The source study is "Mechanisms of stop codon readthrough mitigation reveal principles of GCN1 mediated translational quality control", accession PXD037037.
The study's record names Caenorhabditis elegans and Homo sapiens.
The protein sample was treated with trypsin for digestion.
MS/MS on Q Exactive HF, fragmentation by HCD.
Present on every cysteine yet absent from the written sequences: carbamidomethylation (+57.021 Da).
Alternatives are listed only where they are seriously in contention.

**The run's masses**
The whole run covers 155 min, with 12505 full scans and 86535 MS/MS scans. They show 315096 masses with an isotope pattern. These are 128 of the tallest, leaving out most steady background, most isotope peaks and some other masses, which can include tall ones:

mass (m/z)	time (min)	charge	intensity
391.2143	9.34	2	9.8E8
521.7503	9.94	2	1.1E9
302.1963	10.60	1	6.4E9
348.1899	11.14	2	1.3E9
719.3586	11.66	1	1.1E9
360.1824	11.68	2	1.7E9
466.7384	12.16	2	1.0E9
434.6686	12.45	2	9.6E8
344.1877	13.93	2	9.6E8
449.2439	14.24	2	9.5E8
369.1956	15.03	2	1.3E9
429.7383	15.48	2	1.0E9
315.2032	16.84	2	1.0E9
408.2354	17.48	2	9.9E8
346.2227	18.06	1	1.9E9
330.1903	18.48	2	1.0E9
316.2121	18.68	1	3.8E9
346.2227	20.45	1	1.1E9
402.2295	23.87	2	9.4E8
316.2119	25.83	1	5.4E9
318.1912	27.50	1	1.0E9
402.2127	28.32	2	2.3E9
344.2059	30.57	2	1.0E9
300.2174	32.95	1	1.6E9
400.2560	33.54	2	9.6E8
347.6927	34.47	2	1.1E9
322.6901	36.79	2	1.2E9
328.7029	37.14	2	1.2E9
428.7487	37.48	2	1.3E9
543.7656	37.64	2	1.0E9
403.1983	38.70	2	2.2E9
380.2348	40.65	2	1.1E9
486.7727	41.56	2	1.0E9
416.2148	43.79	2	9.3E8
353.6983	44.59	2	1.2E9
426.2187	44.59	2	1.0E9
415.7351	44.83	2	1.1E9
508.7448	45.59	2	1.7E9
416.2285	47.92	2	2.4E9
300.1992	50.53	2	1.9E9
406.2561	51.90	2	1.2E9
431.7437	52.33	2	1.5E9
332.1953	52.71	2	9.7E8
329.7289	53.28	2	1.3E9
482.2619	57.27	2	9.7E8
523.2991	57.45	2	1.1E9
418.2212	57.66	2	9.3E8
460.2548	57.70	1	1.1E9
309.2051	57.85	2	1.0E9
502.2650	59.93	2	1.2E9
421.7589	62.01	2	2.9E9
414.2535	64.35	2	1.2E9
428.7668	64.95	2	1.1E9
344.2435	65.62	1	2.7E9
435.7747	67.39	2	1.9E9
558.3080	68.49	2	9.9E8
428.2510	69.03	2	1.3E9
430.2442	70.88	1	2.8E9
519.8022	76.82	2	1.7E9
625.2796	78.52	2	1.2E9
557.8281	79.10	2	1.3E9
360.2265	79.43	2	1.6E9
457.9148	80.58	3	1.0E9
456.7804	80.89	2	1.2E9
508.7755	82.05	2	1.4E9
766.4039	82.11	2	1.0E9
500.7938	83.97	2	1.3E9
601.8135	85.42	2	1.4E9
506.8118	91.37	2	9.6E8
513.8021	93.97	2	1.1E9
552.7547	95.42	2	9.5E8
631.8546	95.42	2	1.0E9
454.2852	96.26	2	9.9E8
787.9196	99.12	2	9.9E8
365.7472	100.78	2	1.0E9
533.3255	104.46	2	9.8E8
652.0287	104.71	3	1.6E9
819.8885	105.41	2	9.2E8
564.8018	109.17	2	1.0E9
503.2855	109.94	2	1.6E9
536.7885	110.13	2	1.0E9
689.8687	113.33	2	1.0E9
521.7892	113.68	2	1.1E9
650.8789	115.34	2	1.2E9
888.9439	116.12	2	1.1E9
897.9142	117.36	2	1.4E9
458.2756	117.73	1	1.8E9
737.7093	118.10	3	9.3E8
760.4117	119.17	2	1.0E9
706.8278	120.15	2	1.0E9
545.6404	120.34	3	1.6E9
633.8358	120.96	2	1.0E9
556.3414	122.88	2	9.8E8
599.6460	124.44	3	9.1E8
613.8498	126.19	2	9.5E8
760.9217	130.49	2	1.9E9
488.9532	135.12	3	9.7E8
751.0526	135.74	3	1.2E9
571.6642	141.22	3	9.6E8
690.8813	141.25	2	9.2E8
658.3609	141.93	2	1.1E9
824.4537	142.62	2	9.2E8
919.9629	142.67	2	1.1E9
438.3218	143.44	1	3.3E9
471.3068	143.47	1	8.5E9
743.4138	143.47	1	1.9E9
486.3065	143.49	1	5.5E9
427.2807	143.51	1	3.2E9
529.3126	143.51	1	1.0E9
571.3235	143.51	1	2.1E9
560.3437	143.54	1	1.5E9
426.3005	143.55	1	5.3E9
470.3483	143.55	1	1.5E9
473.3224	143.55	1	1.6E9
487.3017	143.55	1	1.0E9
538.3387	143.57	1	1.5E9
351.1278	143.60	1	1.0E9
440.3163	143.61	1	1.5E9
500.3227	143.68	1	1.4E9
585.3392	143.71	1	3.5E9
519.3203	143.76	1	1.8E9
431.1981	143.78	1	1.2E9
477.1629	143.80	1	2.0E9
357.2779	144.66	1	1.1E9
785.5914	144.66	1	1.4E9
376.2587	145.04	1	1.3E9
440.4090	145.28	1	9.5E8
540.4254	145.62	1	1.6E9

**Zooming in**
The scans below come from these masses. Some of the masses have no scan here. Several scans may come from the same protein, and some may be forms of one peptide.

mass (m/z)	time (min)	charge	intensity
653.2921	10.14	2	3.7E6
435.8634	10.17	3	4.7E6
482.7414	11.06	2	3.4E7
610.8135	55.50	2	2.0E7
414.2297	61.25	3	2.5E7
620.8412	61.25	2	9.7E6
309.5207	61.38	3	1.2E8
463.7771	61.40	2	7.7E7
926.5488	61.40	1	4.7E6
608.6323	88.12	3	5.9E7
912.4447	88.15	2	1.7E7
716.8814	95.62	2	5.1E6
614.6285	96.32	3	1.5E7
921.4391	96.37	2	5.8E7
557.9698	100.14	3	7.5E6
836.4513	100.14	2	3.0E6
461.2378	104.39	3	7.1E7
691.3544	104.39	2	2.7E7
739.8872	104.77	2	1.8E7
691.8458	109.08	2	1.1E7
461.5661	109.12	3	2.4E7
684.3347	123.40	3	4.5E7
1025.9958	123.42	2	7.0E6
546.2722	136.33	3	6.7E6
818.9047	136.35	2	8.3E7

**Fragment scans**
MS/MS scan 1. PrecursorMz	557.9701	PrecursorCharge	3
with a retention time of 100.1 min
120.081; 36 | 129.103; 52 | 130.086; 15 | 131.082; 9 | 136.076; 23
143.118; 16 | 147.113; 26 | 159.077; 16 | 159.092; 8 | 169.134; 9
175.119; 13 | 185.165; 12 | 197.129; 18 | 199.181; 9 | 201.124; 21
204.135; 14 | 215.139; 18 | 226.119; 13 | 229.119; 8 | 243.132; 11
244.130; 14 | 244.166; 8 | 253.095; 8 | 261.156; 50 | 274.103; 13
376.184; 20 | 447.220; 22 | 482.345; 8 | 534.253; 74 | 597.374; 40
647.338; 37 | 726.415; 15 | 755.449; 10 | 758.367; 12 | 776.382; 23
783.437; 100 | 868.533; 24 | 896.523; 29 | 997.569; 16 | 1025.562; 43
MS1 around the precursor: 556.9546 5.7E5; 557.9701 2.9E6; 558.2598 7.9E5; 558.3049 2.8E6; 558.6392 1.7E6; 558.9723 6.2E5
Proposed sequence: IRVLDEGLEISADNK
Assignment confidence: 0.99
Ion assignments:
ion	m/z
y1-H2O	129.103
y1-NH3	130.086
y2++	131.082
y1	147.113
int(SA)	159.077
int(IS)	201.124
int(LD)	229.119
y2-NH3	244.130
y2	261.156
int(SAD)	274.103
y3	376.184
y4	447.220
b4	482.345
y5	534.253
b5	597.374
y6	647.338
b6	726.415
y7-H2O	758.367
y7	776.382
b7	783.437
a8	868.533
b8	896.523
a9	997.569
b9	1025.562

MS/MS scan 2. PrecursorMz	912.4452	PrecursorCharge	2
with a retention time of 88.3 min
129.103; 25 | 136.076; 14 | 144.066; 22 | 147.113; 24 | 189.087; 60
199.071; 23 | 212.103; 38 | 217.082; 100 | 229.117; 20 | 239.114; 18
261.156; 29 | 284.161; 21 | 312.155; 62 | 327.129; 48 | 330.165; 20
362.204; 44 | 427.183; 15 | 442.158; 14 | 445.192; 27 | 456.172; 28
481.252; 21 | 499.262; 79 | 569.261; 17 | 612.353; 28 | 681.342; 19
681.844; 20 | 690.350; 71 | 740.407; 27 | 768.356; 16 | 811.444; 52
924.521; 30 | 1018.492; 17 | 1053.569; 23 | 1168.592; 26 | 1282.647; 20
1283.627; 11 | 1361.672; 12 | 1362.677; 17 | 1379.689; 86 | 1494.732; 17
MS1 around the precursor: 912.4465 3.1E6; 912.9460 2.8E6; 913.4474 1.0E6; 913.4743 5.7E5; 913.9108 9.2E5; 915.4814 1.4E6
Proposed sequence: DTLDPNDELAQIHTNK
Assignment confidence: 0.99
Ion assignments:
ion	m/z
y1-H2O	129.103
y1	147.113
a2	189.087
b2-H2O	199.071
int(PN)	212.103
b2	217.082
int(LD)	229.117
int(HT)	239.114
y2	261.156
b3-H2O	312.155
int(DPN)	327.129
b3	330.165
y3	362.204
b4-H2O	427.183
int(DPND)	442.158
b4	445.192
int(PNDE)	456.172
y4-H2O	481.252
y4	499.262
int(PNDEL)	569.261
y5	612.353
y12-H2O++	681.342
y12-NH3++	681.844
y12++	690.350
y6	740.407
y7	811.444
y8	924.521
y9	1053.569
y10	1168.592
y11	1282.647
y12-H2O	1361.672
y12-NH3	1362.677
y12	1379.689
y13	1494.732

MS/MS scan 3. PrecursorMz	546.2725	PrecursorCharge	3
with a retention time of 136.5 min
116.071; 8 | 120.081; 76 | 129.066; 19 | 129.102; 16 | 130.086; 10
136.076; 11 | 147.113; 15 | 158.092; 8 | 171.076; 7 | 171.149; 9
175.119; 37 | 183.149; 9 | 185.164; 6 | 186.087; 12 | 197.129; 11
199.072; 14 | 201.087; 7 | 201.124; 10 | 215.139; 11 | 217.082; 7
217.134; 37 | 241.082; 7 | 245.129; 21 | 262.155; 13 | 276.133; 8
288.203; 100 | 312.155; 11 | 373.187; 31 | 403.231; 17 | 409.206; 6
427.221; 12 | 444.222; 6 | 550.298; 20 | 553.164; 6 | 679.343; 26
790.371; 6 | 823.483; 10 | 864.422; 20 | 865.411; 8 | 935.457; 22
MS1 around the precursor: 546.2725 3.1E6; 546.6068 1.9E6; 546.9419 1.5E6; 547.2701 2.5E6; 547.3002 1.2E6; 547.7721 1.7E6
Proposed sequence: ESLPFQAGQEFDLR
Assignment confidence: 0.99
Ion assignments:
ion	m/z
F immonium	120.081
int(AG)	129.066
y1-NH3	158.092
y1	175.119
int(GQ)	186.087
b2-H2O	199.072
int(SL)	201.124
b2	217.082
int(PF-CO)	217.134
int(PF)	245.129
int(FQ)	276.133
y2	288.203
b3-H2O	312.155
int(PFQ)	373.187
y3	403.231
b4-H2O	409.206
b4	427.221
int(PFQA)	444.222
y4	550.298
y5	679.343
y6-NH3	790.371
y7	864.422
y8	935.457

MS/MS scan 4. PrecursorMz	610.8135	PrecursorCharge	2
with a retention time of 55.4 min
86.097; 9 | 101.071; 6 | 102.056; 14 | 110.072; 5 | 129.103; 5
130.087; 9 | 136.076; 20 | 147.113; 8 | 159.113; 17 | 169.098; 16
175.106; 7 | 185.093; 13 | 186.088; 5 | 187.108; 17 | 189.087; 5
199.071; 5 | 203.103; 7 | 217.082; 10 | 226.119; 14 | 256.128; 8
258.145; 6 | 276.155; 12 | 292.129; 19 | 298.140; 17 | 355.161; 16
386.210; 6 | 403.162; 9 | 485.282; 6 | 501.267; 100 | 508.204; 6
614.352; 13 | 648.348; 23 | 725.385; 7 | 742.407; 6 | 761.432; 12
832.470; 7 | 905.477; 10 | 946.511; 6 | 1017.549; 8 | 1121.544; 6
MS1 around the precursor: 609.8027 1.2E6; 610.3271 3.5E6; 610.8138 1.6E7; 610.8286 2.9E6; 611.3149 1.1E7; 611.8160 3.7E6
Proposed sequence: VSEYQIPQEK
Assignment confidence: 0.99
Ion assignments:
ion	m/z
L/I immonium	86.097
Q immonium	101.071
E immonium	102.056
y1-H2O	129.103
y1-NH3	130.087
Y immonium	136.076
y1	147.113
a2	159.113
b2-H2O	169.098
b2	187.108
int(SE-CO)	189.087
int(SE-H2O)	199.071
int(SE)	217.082
int(PQ)	226.119
y2-H2O	258.145
y2	276.155
int(YQ)	292.129
b3-H2O	298.140
int(PQE)	355.161
y3-H2O	386.210
y4	501.267
int(SEYQ)	508.204
y5	614.352
y6-NH3	725.385
y6	742.407
y7	905.477
y9	1121.544

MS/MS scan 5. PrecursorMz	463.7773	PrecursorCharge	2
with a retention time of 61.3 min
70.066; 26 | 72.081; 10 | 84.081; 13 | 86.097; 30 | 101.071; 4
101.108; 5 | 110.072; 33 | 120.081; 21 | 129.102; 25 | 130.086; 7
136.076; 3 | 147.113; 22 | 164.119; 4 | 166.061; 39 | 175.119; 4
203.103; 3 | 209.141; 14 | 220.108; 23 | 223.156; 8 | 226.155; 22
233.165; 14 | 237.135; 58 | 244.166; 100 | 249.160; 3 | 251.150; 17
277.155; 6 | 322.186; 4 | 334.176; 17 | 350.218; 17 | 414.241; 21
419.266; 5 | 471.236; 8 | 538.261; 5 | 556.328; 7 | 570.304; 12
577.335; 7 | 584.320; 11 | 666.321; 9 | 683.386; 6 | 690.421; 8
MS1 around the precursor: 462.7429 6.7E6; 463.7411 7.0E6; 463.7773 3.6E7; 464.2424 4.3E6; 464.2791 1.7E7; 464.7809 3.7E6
Proposed sequence: VHLYGIPK
Assignment confidence: 0.99
Ion assignments:
ion	m/z
P immonium	70.066
V immonium	72.081
K-NH3 immonium	84.081
L/I immonium	86.097
K immonium	101.108
H immonium	110.072
y1-H2O	129.102
y1-NH3	130.086
Y immonium	136.076
y1	147.113
a2	209.141
int(HL-CO)	223.156
y2-H2O	226.155
b2	237.135
y2	244.166
int(LY-CO)	249.160
int(HL)	251.150
int(LY)	277.155
int(LYG)	334.176
b3	350.218
y7++	414.241
int(HLYG)	471.236
b5	570.304
y5	577.335
b6	683.386
y6	690.421

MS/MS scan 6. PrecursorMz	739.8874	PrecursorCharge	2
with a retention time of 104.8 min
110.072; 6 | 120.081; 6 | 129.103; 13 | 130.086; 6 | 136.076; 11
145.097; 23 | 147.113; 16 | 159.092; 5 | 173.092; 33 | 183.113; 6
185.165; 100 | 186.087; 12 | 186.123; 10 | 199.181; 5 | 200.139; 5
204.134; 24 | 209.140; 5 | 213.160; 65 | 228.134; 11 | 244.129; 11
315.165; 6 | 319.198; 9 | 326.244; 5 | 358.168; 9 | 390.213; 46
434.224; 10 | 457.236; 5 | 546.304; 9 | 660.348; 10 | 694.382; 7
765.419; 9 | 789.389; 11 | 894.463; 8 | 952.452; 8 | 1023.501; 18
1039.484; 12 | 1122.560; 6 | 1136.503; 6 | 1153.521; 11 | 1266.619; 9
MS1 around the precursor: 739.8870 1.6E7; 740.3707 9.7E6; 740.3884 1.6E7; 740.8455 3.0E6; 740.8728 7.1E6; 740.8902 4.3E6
Proposed sequence: VILNSYENGVWGK
Assignment confidence: 0.99
Ion assignments:
ion	m/z
y1-H2O	129.103
y1-NH3	130.086
Y immonium	136.076
y1	147.113
W immonium	159.092
a2	185.165
y2-H2O	186.123
int(LN-CO)	200.139
y2	204.134
b2	213.160
int(LN)	228.134
int(LNS)	315.165
b3	326.244
y3	390.213
y5	546.304
y6	660.348
y7	789.389
y8	952.452
y9	1039.484
y10-NH3	1136.503
y10	1153.521
y11	1266.619
Apparently also in the isolation window: TAANVEEAFIDTAK [z=2] - b2 173.092, b3 244.129, y3 319.198, y4 434.224, y6 694.382, y7 765.419, y8 894.463, y9 1023.501, y10 1122.560

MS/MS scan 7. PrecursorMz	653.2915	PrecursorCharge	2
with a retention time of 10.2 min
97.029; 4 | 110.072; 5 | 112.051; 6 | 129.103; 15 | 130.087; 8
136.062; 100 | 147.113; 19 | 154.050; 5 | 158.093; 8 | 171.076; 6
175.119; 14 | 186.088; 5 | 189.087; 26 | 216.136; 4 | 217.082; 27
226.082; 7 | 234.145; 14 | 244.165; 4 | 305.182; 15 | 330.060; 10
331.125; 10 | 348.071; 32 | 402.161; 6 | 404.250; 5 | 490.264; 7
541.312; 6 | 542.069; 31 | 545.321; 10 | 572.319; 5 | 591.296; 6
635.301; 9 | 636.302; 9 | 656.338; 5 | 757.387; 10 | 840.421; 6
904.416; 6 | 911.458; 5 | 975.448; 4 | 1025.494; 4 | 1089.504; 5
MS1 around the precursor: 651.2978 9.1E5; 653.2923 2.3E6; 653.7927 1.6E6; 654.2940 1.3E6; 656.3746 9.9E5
Proposed sequence: SENAM(ox)TDHVASK
Assignment confidence: 0.99
Ion assignments:
ion	m/z
H immonium	110.072
y1-H2O	129.103
y1-NH3	130.087
y1	147.113
a2	189.087
y2-H2O	216.136
b2	217.082
y2	234.145
y3	305.182
b3	331.125
b4	402.161
y4	404.250
y5	541.312
y6	656.338
y7	757.387
y8-CH4SO	840.421
y8	904.416
y9-CH4SO	911.458
y9	975.448
y10	1089.504

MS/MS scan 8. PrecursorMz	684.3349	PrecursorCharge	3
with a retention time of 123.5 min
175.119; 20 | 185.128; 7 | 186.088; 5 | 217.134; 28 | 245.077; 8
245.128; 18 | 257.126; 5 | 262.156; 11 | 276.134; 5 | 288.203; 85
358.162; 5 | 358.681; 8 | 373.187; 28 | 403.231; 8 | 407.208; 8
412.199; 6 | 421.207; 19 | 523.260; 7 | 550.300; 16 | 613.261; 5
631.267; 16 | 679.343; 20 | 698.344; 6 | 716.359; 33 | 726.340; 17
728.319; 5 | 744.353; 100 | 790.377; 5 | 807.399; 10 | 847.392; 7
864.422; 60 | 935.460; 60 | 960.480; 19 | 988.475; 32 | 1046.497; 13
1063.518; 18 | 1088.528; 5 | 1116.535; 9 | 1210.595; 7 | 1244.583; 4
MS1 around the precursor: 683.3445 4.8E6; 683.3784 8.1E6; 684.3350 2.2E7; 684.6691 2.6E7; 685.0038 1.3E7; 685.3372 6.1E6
Relative to scan 3, this peptide measures about 414.19 Da heavier. Shared peaks include scan 3's y1, y2, y3, y4, y5, y7 and y8. Moved by the same mass: scan 3's b2 to 631.267 (b5 here).
Proposed sequence: EERESLPFQAGQEFDLR
Assignment confidence: 0.99
Ion assignments:
ion	m/z
y1	175.119
int(GQ)	186.088
int(PF-CO)	217.134
int(PF)	245.128
int(QAG)	257.126
int(FQ)	276.134
y2	288.203
int(PFQ)	373.187
y3	403.231
b7-H2O++	412.199
b7++	421.207
y9-H2O++	523.260
y4	550.300
b5-H2O	613.261
b5	631.267
y5	679.343
a6	716.359
b6-H2O	726.340
b6	744.353
y6-NH3	790.377
y6	807.399
y7-NH3	847.392
y7	864.422
y8	935.460
a8	960.480
b8	988.475
y9-NH3	1046.497
y9	1063.518
b9	1116.535
y10	1210.595
b11	1244.583

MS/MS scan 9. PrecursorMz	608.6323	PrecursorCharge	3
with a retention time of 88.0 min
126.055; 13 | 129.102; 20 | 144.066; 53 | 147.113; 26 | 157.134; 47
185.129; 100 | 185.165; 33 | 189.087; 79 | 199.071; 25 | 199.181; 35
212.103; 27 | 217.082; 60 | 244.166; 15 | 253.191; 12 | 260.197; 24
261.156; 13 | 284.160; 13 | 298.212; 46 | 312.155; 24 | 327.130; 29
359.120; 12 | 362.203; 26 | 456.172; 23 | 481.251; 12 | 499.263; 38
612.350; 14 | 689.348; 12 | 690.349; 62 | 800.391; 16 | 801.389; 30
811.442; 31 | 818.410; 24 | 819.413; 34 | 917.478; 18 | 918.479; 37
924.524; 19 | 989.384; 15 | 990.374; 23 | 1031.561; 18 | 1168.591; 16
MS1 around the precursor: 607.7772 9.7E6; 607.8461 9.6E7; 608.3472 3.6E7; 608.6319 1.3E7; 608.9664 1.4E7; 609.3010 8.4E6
The same neutral mass as scan 2, in a different charge state and at about the same time. Shared peaks include that scan's y2, y3, y4, y5, y7, y8, y10 and y12++.
Proposed sequence: DTLDPNDELAQIHTNK
Assignment confidence: 0.99
Ion assignments:
ion	m/z
y1-H2O	129.102
y1	147.113
a2	189.087
b2-H2O	199.071
b2	217.082
y2	261.156
b3-H2O	312.155
int(DPN)	327.130
int(NDE)	359.120
y3	362.203
int(PNDE)	456.172
y4-H2O	481.251
y4	499.263
y5	612.350
y12++	690.349
y7	811.442
y8	924.524
y10	1168.591

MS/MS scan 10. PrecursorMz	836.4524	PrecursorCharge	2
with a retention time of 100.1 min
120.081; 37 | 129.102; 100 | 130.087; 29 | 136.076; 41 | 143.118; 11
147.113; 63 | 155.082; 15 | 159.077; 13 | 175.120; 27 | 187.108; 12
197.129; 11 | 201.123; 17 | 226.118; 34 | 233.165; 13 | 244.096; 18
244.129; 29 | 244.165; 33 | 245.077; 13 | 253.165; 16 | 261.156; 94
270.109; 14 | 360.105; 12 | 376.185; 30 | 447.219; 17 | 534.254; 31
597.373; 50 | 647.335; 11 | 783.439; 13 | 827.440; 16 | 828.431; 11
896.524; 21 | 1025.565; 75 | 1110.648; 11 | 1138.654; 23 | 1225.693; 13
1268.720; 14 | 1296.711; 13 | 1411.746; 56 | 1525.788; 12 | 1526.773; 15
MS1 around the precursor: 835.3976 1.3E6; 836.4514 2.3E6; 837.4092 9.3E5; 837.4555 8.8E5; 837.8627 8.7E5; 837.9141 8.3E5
Same neutral mass as scan 1, at another charge and at about the same time. Shared peaks include scan 1's b8, b9, y1, y2, y3, y4, y5 and y6.
Proposed sequence: IRVLDEGLEISADNK
Assignment confidence: 0.99
Ion assignments:
ion	m/z
y1-H2O	129.102
y1-NH3	130.087
y1	147.113
int(SA)	159.077
int(IS)	201.123
y2-NH3	244.129
int(DE)	245.077
b2-NH3	253.165
y2	261.156
y3	376.185
y4	447.219
y5	534.254
b5	597.373
y6	647.335
b7	783.439
prec-H2O++	827.440
b8	896.524
b9	1025.565
a10	1110.648
b10	1138.654
b11	1225.693
a12	1268.720
b12	1296.711
b13	1411.746
b14	1525.788

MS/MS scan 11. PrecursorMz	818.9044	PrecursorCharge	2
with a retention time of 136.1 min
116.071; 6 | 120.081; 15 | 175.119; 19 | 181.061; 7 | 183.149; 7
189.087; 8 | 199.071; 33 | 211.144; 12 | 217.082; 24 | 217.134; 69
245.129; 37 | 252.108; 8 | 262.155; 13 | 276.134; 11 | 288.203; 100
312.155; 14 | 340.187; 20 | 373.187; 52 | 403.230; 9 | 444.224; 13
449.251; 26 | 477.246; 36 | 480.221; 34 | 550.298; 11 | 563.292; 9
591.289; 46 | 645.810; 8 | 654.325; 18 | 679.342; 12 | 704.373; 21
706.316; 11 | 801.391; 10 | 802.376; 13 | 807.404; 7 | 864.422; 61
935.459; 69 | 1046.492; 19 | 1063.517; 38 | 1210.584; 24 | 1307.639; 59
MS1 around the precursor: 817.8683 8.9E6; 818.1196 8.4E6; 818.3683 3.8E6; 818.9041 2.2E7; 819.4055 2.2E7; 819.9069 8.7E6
Same neutral mass as scan 3, at another charge and at about the same time. Shared peaks include scan 3's b2, y1, y2, y3, y4, y5, y7 and y8.
Proposed sequence: ESLPFQAGQEFDLR
Assignment confidence: 0.99
Ion assignments:
ion	m/z
F immonium	120.081
y1	175.119
int(LP-CO)	183.149
a2	189.087
b2-H2O	199.071
int(LP)	211.144
b2	217.082
int(PF-CO)	217.134
int(PF)	245.129
int(FQ)	276.134
y2	288.203
b3-H2O	312.155
int(PFQ)	373.187
y3	403.230
int(PFQA)	444.224
y4	550.298
y11-NH3++	645.810
y11++	654.325
y5	679.342
y6	807.404
y7	864.422
y8	935.459
y9-NH3	1046.492
y9	1063.517
y10	1210.584
y11	1307.639

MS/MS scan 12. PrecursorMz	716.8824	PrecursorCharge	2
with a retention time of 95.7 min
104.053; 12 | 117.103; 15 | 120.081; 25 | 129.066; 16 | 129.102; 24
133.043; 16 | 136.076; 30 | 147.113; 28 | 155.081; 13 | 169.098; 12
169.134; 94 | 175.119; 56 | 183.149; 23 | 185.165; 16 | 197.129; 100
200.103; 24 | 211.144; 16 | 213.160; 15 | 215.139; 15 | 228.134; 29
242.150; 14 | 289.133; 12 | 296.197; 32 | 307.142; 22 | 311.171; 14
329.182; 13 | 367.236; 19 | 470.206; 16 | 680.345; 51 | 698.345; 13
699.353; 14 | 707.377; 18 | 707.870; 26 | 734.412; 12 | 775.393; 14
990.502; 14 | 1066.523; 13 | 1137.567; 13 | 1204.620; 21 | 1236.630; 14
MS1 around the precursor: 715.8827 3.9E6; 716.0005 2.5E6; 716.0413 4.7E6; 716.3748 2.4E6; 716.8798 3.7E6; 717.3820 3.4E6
Proposed sequence: PVVAASVEPLYCK
Assignment confidence: 0.99
Ion assignments:
ion	m/z
y1-H2O	129.102
C(cam) immonium	133.043
Y immonium	136.076
y1	147.113
a2	169.134
int(PL-CO)	183.149
b2	197.129
int(PL)	211.144
int(VAA)	242.150
y2-H2O	289.133
b3	296.197
y2	307.142
int(VAAS)	329.182
b4	367.236
y3	470.206
y5	680.345
prec-H2O++	707.870
y9	1066.523
y10	1137.567
y11	1236.630

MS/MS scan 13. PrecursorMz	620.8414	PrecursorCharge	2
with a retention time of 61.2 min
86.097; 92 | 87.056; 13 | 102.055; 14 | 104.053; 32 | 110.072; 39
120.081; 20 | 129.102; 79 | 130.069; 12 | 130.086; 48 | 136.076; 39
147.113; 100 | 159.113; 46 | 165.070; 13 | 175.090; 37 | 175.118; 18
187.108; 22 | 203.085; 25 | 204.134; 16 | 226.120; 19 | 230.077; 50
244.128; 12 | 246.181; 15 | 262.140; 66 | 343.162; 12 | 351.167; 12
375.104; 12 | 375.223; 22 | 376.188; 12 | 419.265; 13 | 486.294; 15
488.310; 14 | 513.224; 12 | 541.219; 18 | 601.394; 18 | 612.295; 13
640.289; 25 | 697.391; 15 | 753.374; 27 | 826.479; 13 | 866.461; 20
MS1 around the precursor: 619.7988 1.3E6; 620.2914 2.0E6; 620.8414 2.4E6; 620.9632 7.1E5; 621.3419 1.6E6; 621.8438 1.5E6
Proposed sequence: MANSHVILIDK
Assignment confidence: 0.99
Ion assignments:
ion	m/z
L/I immonium	86.097
N immonium	87.056
M immonium	104.053
H immonium	110.072
y1-H2O	129.102
y1-NH3	130.086
y1	147.113
a2	175.090
b2	203.085
y2-H2O	244.128
y2	262.140
y3	375.223
y7++	419.265
y4	488.310
a5	513.224
b5	541.219
y5	601.394
a6	612.295
b6	640.289
b7	753.374
b8	866.461

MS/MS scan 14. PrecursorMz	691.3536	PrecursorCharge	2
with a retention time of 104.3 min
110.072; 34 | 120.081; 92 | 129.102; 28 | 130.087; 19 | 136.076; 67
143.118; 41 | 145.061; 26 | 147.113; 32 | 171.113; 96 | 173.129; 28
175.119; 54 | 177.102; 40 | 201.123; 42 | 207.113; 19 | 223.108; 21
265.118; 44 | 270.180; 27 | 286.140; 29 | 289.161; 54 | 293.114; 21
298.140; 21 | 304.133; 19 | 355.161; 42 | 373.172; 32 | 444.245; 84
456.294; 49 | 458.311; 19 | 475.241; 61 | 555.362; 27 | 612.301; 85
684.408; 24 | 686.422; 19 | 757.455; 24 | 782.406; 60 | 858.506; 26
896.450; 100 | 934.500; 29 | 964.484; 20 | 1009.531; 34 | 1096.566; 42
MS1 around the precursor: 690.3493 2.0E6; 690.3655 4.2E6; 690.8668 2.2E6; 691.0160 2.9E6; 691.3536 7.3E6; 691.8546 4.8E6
Proposed sequence: GDLSLNGIHWGGR
Assignment confidence: 0.98
Ion assignments:
ion	m/z
H immonium	110.072
int(GI-CO)	143.118
a2	145.061
int(GI)	171.113
int(LS-CO)	173.129
y1	175.119
int(LS)	201.123
b3	286.140
y3	289.161
b4-H2O	355.161
b4	373.172
y4	475.241
y5	612.301
y7	782.406
y8	896.450
y9	1009.531
y10	1096.566

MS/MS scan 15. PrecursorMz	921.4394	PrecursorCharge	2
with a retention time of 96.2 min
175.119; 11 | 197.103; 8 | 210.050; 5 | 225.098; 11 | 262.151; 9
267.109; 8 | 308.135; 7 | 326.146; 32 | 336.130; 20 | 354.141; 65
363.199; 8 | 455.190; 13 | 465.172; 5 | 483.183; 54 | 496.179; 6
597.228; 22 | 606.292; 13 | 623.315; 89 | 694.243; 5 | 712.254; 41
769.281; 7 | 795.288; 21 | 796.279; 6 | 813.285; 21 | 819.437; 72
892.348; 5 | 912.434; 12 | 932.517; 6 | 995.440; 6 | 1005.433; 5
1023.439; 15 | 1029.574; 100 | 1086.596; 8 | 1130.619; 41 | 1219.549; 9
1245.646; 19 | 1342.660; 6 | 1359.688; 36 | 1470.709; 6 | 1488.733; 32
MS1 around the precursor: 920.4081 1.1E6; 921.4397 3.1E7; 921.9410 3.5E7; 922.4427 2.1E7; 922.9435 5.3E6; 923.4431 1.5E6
Proposed sequence: (ac)-SSHENDTPLPVPYTSR
Assignment confidence: 0.99
Ion assignments:
ion	m/z
y1	175.119
int(SH-CO)	197.103
int(SH)	225.098
y2	262.151
int(HE)	267.109
a3	326.146
b3-H2O	336.130
b3	354.141
y3	363.199
a4	455.190
b4-H2O	465.172
b4	483.183
int(HEND)	496.179
b5	597.228
y5-NH3	606.292
y5	623.315
b6-H2O	694.243
b6	712.254
b7-H2O	795.288
b7-NH3	796.279
y7	819.437
b8-H2O	892.348
prec-H2O++	912.434
y8	932.517
a9	995.440
b9-H2O	1005.433
b9	1023.439
y9	1029.574
y10	1130.619
b11	1219.549
y11	1245.646
y12-NH3	1342.660
y12	1359.688
y13-H2O	1470.709
y13	1488.733

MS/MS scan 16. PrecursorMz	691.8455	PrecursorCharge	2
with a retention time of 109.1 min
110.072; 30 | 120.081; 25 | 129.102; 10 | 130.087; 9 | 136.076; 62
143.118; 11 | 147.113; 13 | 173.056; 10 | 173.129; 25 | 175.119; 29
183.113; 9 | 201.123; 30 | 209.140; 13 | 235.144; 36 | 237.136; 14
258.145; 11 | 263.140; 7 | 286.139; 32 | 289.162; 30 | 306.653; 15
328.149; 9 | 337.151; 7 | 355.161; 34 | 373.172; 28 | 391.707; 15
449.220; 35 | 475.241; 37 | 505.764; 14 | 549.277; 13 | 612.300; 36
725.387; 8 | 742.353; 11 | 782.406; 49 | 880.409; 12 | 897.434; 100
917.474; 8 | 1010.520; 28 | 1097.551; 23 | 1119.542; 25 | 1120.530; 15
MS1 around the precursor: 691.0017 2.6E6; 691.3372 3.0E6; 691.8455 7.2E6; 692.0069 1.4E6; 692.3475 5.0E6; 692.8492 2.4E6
Against scan 14, the neutral mass is about 0.98 Da heavier. The peaks in common include that scan's b3, b4, y1, y3, y4, y5 and y7. Moved by the same mass: that scan's y8 to 897.434, y9 to 1010.520, y10 to 1097.551.
Proposed sequence: GDLSLN(deam)GIHWGGR
Assignment confidence: 0.99
Ion assignments:
ion	m/z
H immonium	110.072
b2	173.056
int(LS-CO)	173.129
y1	175.119
int(LS-H2O)	183.113
int(LS)	201.123
a3	258.145
b3	286.139
y3	289.162
b4-H2O	355.161
b4	373.172
y7++	391.707
y8++	449.220
y4	475.241
y9++	505.764
y10++	549.277
y5	612.300
y6	725.387
y7	782.406
y8-NH3	880.409
y8	897.434
y9	1010.520
y10	1097.551

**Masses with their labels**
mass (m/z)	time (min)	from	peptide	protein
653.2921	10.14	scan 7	SENAM(ox)TDHVASK	znf-622
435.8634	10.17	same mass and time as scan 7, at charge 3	SENAM(ox)TDHVASK	znf-622
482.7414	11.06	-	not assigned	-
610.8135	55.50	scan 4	VSEYQIPQEK	ttr-17
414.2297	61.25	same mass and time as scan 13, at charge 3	MANSHVILIDK	ttr-17
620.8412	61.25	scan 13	MANSHVILIDK	ttr-17
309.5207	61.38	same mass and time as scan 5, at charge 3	VHLYGIPK	lec-4
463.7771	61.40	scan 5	VHLYGIPK	lec-4
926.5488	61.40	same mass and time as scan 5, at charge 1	VHLYGIPK	lec-4
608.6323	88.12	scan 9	DTLDPNDELAQIHTNK	ttr-17
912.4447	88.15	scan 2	DTLDPNDELAQIHTNK	ttr-17
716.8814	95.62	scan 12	PVVAASVEPLYCK	znf-622
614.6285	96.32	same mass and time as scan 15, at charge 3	(ac)-SSHENDTPLPVPYTSR	lec-4
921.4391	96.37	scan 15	(ac)-SSHENDTPLPVPYTSR	lec-4
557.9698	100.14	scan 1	IRVLDEGLEISADNK	lec-4
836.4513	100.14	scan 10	IRVLDEGLEISADNK	lec-4
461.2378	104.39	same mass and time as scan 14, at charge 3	GDLSLNGIHWGGR	lec-4
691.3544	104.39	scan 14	GDLSLNGIHWGGR	lec-4
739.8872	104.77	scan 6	VILNSYENGVWGK	lec-4
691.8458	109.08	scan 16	GDLSLN(deam)GIHWGGR	lec-4
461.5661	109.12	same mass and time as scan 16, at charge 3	GDLSLN(deam)GIHWGGR	lec-4
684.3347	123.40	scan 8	EERESLPFQAGQEFDLR	lec-4
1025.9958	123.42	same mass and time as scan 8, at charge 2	EERESLPFQAGQEFDLR	lec-4
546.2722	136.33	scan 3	ESLPFQAGQEFDLR	lec-4
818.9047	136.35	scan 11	ESLPFQAGQEFDLR	lec-4

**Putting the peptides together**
- Scans 1, 3, 5, 6, 8, 10, 11, 14, 15 and 16: 7 peptides of Galectin (lec-4, Q18625). These scans cover residues 2-17, 71-115, 136-148 and 169-176 of its 283 residues.
- Scans 2, 4, 9 and 13: 3 peptides of Transthyretin-like family protein (ttr-17, Q9XWL1). These scans cover residues 37-63 and 98-107 of its 131 residues.
- Scans 7 and 12: 2 peptides of C2H2-type domain-containing protein (znf-622, Q18037). These scans cover residues 62-74 and 82-93 of its 375 residues.